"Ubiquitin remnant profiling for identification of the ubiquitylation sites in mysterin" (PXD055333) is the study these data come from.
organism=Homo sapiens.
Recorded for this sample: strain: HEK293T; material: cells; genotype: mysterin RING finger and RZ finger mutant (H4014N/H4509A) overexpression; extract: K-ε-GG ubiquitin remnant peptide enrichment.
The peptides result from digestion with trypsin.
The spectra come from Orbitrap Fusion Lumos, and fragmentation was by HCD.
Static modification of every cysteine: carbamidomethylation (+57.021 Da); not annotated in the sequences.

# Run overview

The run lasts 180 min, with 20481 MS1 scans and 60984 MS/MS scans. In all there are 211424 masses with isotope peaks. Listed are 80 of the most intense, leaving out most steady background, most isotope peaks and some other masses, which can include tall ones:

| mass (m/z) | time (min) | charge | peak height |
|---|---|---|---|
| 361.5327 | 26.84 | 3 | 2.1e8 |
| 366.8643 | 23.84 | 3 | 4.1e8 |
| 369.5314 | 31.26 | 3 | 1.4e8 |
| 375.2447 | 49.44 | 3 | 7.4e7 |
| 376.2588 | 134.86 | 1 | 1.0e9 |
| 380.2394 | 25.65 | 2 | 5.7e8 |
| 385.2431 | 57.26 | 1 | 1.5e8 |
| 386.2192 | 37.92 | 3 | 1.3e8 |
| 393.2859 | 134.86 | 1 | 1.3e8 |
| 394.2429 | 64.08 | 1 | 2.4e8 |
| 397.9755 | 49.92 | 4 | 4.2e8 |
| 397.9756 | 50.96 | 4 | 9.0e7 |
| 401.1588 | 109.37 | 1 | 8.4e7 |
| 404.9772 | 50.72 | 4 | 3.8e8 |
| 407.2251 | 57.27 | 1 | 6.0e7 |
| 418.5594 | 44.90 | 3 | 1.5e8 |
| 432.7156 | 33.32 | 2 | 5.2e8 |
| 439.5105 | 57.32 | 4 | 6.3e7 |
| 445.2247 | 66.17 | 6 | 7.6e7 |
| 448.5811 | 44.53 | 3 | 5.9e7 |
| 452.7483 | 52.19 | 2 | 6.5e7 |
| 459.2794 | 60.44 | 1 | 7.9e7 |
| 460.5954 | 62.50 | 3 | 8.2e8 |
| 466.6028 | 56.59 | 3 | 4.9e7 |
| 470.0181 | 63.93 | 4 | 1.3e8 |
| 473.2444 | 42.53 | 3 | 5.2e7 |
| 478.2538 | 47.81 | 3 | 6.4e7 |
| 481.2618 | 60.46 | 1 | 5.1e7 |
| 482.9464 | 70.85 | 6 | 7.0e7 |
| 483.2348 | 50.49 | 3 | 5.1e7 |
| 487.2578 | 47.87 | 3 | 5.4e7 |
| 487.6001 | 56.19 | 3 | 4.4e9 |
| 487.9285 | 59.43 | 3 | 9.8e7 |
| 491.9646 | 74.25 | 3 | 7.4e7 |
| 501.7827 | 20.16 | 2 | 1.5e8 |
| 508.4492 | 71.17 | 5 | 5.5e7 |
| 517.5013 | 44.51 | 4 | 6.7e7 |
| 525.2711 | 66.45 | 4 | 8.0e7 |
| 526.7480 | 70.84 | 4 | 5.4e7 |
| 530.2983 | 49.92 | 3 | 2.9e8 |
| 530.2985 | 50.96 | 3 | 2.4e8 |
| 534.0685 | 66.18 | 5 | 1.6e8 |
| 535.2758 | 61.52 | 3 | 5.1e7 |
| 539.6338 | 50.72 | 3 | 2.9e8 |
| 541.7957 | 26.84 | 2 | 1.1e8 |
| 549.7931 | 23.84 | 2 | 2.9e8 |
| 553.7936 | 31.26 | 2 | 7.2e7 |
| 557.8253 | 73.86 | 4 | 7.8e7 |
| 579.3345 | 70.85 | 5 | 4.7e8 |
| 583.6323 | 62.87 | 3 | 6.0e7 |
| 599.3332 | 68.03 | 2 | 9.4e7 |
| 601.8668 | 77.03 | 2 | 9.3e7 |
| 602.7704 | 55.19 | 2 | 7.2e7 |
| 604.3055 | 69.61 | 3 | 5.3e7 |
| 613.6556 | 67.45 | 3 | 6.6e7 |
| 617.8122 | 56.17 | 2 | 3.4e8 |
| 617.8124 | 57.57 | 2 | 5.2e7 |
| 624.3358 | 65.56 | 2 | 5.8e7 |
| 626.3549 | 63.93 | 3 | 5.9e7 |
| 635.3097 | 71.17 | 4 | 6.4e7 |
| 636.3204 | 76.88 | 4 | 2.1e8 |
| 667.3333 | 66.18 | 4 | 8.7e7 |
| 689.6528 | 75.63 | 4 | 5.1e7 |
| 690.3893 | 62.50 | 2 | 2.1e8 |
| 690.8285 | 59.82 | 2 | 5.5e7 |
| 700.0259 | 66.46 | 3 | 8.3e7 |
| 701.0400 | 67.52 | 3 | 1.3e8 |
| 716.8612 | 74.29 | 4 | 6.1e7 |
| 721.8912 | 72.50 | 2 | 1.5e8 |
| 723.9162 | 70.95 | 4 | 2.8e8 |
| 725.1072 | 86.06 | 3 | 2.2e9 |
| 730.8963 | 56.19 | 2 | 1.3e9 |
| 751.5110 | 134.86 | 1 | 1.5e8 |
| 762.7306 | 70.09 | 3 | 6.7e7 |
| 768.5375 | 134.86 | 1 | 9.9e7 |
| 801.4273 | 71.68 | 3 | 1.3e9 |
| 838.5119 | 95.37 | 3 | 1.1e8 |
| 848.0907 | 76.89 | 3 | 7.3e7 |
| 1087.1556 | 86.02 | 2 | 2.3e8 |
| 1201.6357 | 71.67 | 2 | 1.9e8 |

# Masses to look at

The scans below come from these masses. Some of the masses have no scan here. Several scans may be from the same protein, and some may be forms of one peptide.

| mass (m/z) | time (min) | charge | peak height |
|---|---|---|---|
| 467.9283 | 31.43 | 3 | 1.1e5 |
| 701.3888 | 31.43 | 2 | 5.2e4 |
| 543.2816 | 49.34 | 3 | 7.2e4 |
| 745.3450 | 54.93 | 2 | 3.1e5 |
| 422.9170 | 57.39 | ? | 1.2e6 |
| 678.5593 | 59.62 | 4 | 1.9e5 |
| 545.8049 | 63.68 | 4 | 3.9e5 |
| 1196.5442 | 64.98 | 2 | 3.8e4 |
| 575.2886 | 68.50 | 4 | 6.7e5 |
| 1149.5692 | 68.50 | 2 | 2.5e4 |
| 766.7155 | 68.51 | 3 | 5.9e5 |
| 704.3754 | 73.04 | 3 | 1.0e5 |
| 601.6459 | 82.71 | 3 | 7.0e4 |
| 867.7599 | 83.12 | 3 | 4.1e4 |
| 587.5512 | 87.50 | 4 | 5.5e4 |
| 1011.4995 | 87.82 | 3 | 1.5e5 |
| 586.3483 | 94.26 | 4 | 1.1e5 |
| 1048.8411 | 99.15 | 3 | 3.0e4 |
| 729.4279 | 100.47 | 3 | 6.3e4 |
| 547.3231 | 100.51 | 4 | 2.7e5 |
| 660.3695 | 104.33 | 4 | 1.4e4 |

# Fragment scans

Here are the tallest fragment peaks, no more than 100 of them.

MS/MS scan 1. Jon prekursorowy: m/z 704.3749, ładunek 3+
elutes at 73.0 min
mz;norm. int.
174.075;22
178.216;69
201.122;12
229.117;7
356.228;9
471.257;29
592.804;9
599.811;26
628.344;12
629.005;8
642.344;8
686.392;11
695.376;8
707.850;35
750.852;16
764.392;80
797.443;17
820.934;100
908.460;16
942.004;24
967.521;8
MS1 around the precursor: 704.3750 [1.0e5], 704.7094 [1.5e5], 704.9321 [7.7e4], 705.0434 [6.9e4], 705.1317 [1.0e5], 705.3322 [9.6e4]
Marked peaks: 599.81: y10++, 707.85: y12++ +TD, 764.39: y13++ +I, 820.93: y14++ +I, 942.00: y15++ +K[GG], 229.12: b2 +DL, 471.26: b3 +K[GG], 201.12: a2, 356.23: internal LK[GG]
Peptide: DLK[GG]IITDVIGNPEEERR
Reliability: 0.90
Protein: SWI/SNF-related matrix-associated actin-dependent regulator of chromatin subfamily D member 2 (SMARCD2, Q92925)

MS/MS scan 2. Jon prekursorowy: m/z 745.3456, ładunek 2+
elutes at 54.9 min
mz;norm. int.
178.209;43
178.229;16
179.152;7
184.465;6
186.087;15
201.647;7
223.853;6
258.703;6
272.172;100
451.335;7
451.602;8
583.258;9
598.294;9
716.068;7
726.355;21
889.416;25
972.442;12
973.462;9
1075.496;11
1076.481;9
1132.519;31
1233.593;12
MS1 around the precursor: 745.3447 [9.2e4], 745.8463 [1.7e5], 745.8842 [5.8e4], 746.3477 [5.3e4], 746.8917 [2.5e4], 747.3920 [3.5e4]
Marked peaks: 272.17: y2 +PR, 598.29: y5 +NPD, 726.36: y7 +GA, 889.42: y8 +Y, 1075.50: y9 +W, 1132.52: y10 +G, 186.09: b3 +GGA, 583.26: b7-H2O
Peptide: GGAATGWYGANPDPR
Reliability: 0.99
Protein: Homeobox protein Nkx-2.4 (NKX2-4, Q9H2Z4)

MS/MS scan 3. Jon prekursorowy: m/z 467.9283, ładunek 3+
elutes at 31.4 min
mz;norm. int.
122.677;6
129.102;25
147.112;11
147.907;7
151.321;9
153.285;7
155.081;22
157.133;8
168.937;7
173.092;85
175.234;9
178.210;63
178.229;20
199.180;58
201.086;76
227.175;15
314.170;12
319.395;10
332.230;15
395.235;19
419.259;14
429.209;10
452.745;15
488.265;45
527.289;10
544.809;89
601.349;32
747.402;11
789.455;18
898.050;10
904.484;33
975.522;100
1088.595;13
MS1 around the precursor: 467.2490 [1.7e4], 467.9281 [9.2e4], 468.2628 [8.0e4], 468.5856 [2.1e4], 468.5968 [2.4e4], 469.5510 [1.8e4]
Marked peaks: 147.11: y1 +K, 332.23: y3 +GK, 419.26: y4 +S, 789.46: y6 +K[GG]Q, 395.24: y6++, 904.48: y7 +D, 452.75: y7++, 975.52: y8 +A, 488.27: y8++, 1088.60: y9 +I, 544.81: y9++, 601.35: y10++ +I, 201.09: b2 +AE, 314.17: b3 +I, 129.10: y1-H2O, 173.09: a2, 199.18: internal II-CO, 227.18: internal II, 429.21: internal ADK[GG]
Peptide: AEIIADK[GG]QSGKK
Reliability: 0.99
Protein: Heterogeneous nuclear ribonucleoprotein A0 (HNRNPA0, Q13151)

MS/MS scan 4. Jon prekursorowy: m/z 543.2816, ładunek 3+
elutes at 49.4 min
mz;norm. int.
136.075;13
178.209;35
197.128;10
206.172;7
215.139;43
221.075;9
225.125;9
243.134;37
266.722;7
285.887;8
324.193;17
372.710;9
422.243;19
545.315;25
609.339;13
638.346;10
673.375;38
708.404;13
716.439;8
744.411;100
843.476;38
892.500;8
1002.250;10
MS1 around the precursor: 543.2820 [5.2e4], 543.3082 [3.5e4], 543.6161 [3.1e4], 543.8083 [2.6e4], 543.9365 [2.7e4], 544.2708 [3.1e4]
Marked peaks: 221.08: y2 +SD, 609.34: b6, 708.40: b7 +V
Peptide: VTSHAIVK[GG]EVTQSD
Reliability: 0.60
Protein: Neurofilament medium polypeptide (NEFM, P07197), if the peptide is right

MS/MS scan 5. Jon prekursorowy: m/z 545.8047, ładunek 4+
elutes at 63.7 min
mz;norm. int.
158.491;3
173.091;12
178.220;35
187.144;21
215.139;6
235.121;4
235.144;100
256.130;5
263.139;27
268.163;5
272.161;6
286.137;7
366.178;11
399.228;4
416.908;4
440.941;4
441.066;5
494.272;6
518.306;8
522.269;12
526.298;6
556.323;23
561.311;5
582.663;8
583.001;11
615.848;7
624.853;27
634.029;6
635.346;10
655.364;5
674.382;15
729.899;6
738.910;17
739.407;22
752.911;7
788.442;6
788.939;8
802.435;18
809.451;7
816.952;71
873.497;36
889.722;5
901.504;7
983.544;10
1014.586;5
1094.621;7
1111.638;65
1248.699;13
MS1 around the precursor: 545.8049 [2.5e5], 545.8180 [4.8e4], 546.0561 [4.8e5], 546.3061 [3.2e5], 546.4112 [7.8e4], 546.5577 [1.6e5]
Marked peaks: -
Peptide: none found

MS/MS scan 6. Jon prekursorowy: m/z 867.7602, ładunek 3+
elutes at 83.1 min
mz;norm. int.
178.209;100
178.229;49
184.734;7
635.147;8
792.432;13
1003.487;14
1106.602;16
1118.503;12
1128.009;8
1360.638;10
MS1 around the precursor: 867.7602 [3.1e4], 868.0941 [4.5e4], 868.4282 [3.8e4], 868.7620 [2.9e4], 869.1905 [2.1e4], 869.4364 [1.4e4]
Marked peaks: 1003.49: y9, 1118.50: y10 +D, 1360.64: y11 +K[GG]
Peptide: LQDELSDVIDIK[GG]DPDFTPAAER
Reliability: 0.60
Protein: Protein SHQ1 homolog (SHQ1, Q6PI26), if the peptide is right

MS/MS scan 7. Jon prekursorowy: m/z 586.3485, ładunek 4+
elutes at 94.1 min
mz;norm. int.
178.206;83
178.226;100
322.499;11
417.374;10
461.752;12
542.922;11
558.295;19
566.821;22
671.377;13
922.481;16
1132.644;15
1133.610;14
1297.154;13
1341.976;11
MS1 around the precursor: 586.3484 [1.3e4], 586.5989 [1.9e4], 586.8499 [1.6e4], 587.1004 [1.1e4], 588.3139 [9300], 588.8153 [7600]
Marked peaks: 922.48: y8, 461.75: y8++, 1132.64: y10 +PL, 566.82: y10++, 558.30: b5, 671.38: b6 +I
Peptide: RSSINILLSLLPLPHHFGTVK
Reliability: 0.60
Protein: Ral GTPase-activating protein subunit beta (RALGAPB, Q86X10), if the peptide is right

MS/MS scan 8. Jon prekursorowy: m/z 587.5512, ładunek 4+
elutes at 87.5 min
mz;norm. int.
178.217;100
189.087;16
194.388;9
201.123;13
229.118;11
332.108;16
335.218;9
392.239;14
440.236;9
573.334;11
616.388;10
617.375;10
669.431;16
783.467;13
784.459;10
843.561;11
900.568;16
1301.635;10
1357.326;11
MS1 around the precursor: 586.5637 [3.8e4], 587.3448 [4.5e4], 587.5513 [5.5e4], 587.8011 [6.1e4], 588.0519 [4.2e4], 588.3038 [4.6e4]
Marked peaks: 573.33: y4, 783.47: y6 +PL, 392.24: y6++, 332.11: b3 +SED, 189.09: a2
Peptide: SEDISKFDWLDLDPLSK[GG]PK
Reliability: 0.30
Other contenders: SEDISK[GG]FDWLDLDPLSKPK (0.20); SEDISKFDWLDLDPLSKPK[GG] (0.05)
The peaks do not settle the modification site.
Protein: Phosphatidylinositol 4-phosphate 3-kinase C2 domain-containing subunit alpha (PIK3C2A, O00443), if the peptide is right

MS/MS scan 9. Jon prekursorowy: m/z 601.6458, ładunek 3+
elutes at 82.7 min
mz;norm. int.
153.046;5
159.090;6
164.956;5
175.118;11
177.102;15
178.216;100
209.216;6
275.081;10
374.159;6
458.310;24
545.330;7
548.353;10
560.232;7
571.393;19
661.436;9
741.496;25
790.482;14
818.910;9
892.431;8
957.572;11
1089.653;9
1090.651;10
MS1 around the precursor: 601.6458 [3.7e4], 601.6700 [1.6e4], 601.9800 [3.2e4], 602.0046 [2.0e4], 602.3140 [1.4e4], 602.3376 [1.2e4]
Marked peaks: 175.12: y1 +R, 458.31: y4 +AVL, 571.39: y5 +L, 741.50: y7 +GL, 957.57: y9 +SE, 560.23: b9++, 159.09: immonium W
Peptide: CK[GG]DAWASEGLLAVLR
Reliability: 0.90
Protein: RCC1 domain-containing protein 1 (RCCD1, A6NED2)

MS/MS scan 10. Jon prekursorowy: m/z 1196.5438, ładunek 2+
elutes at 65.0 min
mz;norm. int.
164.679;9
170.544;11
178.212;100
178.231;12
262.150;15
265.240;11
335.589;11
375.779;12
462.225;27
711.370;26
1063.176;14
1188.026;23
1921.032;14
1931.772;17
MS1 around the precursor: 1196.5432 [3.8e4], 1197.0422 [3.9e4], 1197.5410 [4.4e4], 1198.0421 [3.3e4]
Marked peaks: -
Peptide: unassigned

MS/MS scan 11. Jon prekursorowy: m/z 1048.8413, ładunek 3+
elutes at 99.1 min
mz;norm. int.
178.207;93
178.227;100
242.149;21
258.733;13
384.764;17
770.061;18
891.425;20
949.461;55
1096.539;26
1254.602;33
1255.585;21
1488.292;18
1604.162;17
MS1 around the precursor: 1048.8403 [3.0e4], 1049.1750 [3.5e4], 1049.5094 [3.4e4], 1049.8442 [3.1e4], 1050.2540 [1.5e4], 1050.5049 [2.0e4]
Marked peaks: 949.46: y8, 1096.54: y9 +F, 1254.60: y11 +SA, 891.43: y15++, 242.15: b2 +LQ
Peptide: LQQELMTLMMSGDK[GG]GISAFPESDNLFK
Reliability: 0.60
Protein: Ubiquitin-conjugating enzyme E2 C (UBE2C, O00762), if the peptide is right

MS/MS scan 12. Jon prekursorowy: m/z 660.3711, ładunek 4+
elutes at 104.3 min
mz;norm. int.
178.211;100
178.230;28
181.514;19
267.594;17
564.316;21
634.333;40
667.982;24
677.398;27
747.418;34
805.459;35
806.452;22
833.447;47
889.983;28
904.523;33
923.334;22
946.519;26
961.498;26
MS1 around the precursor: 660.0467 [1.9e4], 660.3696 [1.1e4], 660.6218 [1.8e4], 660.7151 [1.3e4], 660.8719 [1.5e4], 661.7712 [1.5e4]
Marked peaks: 634.33: y5, 747.42: y6 +I, 833.45: b15++, 889.98: b16++ +L, 946.52: b17++ +L
Peptide: LLVDSKDDERVPALNLLICLVSR
Reliability: 0.60
Protein: Gem-associated protein 2 (GEMIN2, O14893), if the peptide is right

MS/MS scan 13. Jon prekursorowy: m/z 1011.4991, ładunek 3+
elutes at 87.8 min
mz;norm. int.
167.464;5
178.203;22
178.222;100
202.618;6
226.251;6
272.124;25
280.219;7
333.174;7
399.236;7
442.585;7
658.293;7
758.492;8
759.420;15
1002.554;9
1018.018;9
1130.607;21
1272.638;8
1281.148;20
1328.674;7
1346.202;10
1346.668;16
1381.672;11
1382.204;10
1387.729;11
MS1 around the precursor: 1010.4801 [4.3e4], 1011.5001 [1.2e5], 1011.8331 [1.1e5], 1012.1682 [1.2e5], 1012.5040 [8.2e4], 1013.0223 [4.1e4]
Marked peaks: 333.17: y3 +ADK, 759.42: y7, 1130.61: y9 +EK[GG], 1387.73: y12 +GTV, 1281.15: y22++, 272.12: b3 +GDV, 1272.64: y22-NH3++
Peptide: GDVAEGDLIEHFSQFGTVEK[GG]AEIIADK
Reliability: 0.60
Protein: Heterogeneous nuclear ribonucleoprotein A0 (HNRNPA0, Q13151), if the peptide is right

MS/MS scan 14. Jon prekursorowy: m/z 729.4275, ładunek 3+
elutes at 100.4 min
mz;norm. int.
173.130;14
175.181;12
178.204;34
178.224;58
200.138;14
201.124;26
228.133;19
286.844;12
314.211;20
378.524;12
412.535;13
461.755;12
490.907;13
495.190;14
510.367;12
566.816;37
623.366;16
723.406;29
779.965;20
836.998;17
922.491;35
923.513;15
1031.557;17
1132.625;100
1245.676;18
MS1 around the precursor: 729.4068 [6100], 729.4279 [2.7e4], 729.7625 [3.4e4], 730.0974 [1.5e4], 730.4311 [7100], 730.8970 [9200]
Marked peaks: 922.49: y8, 461.76: y8++, 1132.63: y10 +PL, 566.82: y10++, 623.37: y11++ +L, 723.41: y13++ +SL, 779.97: y14++ +L, 173.13: internal SI-CO, 200.14: internal IN-CO, 201.12: internal SI, 228.13: internal IN
Peptide: SSINILLSLLPLPHHFGTVK
Reliability: 0.90
Protein: Ral GTPase-activating protein subunit beta (RALGAPB, Q86X10)

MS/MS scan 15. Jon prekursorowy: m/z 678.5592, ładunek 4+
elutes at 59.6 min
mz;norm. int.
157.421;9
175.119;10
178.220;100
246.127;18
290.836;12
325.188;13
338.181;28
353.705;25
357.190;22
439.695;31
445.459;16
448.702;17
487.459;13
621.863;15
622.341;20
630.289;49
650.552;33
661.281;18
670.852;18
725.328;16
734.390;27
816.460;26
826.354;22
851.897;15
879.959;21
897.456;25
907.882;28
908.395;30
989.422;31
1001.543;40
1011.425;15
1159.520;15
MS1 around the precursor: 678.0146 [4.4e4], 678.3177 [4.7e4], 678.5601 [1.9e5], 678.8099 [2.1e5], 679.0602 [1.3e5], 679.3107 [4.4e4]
Marked peaks: 175.12: y1 +R, 338.18: y2 +Y, 630.29: y4 +YE, 448.70: y6++ +EH, 1011.43: y7 +D, 661.28: y9++ +YF, 725.33: y10++ +K, 826.35: y12++ +SD, 907.88: y13++ +Y, 989.42: y14++ +Y, 734.39: b5, 897.46: b6 +Y, 439.70: y6-H2O++
Peptide: [Acetyl]-AHK[GG]QIYYSDKYFDEHYEYR
Reliability: 0.99
Protein: Cyclin-dependent kinases regulatory subunit 2 (CKS2, P33552)

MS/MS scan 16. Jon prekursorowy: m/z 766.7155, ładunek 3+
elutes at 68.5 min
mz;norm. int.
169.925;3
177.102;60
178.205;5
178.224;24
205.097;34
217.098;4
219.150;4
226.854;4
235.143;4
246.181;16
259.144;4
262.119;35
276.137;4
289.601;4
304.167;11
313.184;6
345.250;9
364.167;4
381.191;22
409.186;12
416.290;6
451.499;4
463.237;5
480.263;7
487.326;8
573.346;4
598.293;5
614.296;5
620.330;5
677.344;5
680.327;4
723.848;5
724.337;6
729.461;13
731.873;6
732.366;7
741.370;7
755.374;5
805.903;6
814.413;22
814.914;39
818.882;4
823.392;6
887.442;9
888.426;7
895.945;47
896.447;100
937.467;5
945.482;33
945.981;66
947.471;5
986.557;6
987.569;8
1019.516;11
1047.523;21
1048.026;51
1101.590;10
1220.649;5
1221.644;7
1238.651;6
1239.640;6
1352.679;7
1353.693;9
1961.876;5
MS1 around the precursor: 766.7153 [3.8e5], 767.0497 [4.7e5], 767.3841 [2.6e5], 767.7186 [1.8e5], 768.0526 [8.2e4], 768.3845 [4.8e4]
Marked peaks: 246.18: y2 +VK, 345.25: y3 +V, 416.29: y4 +A, 487.33: y5 +A, 729.46: y6 +K[GG], 986.56: y9 +AAD, 1101.59: y10 +D, 1238.65: y11 +H, 814.41: y14++ +FQN, 895.95: y15++ +Y, 945.48: y16++ +V, 1047.52: y18++ +GF, 205.10: b2 +GF, 262.12: b3 +G, 409.19: b4 +F, 1220.65: y11-H2O, 731.87: y13-H2O++, 732.37: y13-NH3++, 805.90: y14-NH3++, 177.10: a2, 381.19: a4, 276.14: internal FQ, 304.17: internal GFV, 814.91: y14++ M+1, 896.45: y15++ M+1, 945.98: y16++ M+1, 1048.03: y18++ M+1, 1221.64: y11-H2O M+1
Peptide: GFGFVYFQNHDAADK[GG]AAVVK
Reliability: 0.99
Protein: Heterogeneous nuclear ribonucleoprotein A0 (HNRNPA0, Q13151)

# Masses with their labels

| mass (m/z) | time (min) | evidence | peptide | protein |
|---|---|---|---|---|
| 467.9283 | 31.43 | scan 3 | AEIIADK[GG]QSGKK | HNRNPA0 |
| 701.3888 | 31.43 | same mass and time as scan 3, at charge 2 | AEIIADK[GG]QSGKK | HNRNPA0 |
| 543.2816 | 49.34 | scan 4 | VTSHAIVK[GG]EVTQSD (uncertain) | NEFM, if the peptide is right |
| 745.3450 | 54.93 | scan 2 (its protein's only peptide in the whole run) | GGAATGWYGANPDPR | NKX2-4 (rests on one peptide) |
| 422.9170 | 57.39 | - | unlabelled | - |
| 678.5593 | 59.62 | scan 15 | [Acetyl]-AHK[GG]QIYYSDKYFDEHYEYR | CKS2 |
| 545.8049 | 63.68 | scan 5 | unlabelled | - |
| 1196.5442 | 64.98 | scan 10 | unlabelled | - |
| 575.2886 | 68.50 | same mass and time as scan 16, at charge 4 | GFGFVYFQNHDAADK[GG]AAVVK | HNRNPA0 |
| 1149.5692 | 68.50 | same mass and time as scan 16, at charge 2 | GFGFVYFQNHDAADK[GG]AAVVK | HNRNPA0 |
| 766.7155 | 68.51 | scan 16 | GFGFVYFQNHDAADK[GG]AAVVK | HNRNPA0 |
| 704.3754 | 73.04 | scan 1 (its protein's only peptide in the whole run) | DLK[GG]IITDVIGNPEEERR | SMARCD2 (rests on one peptide) |
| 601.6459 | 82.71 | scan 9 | CK[GG]DAWASEGLLAVLR | RCCD1 |
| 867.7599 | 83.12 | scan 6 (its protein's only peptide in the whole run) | LQDELSDVIDIK[GG]DPDFTPAAER (uncertain) | SHQ1, if the peptide is right (rests on one peptide) |
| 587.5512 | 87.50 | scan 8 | SEDISKFDWLDLDPLSK[GG]PK (only a guess) | PIK3C2A, if the peptide is right |
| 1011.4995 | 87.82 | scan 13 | GDVAEGDLIEHFSQFGTVEK[GG]AEIIADK (uncertain) | HNRNPA0, if the peptide is right |
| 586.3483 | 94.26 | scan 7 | RSSINILLSLLPLPHHFGTVK (uncertain) | RALGAPB, if the peptide is right |
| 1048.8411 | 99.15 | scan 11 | LQQELMTLMMSGDK[GG]GISAFPESDNLFK (uncertain) | UBE2C, if the peptide is right |
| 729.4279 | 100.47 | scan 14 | SSINILLSLLPLPHHFGTVK | RALGAPB |
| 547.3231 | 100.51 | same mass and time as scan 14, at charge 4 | SSINILLSLLPLPHHFGTVK | RALGAPB |
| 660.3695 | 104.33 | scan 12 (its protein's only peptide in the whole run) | LLVDSKDDERVPALNLLICLVSR (uncertain) | GEMIN2, if the peptide is right (rests on one peptide) |

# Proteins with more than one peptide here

- Scans 3 and 16: 2 peptides of Heterogeneous nuclear ribonucleoprotein A0 (HNRNPA0, Q13151). These scans cover residues 127-138 and 140-159 of its 305 residues. Scan 13 may belong here too.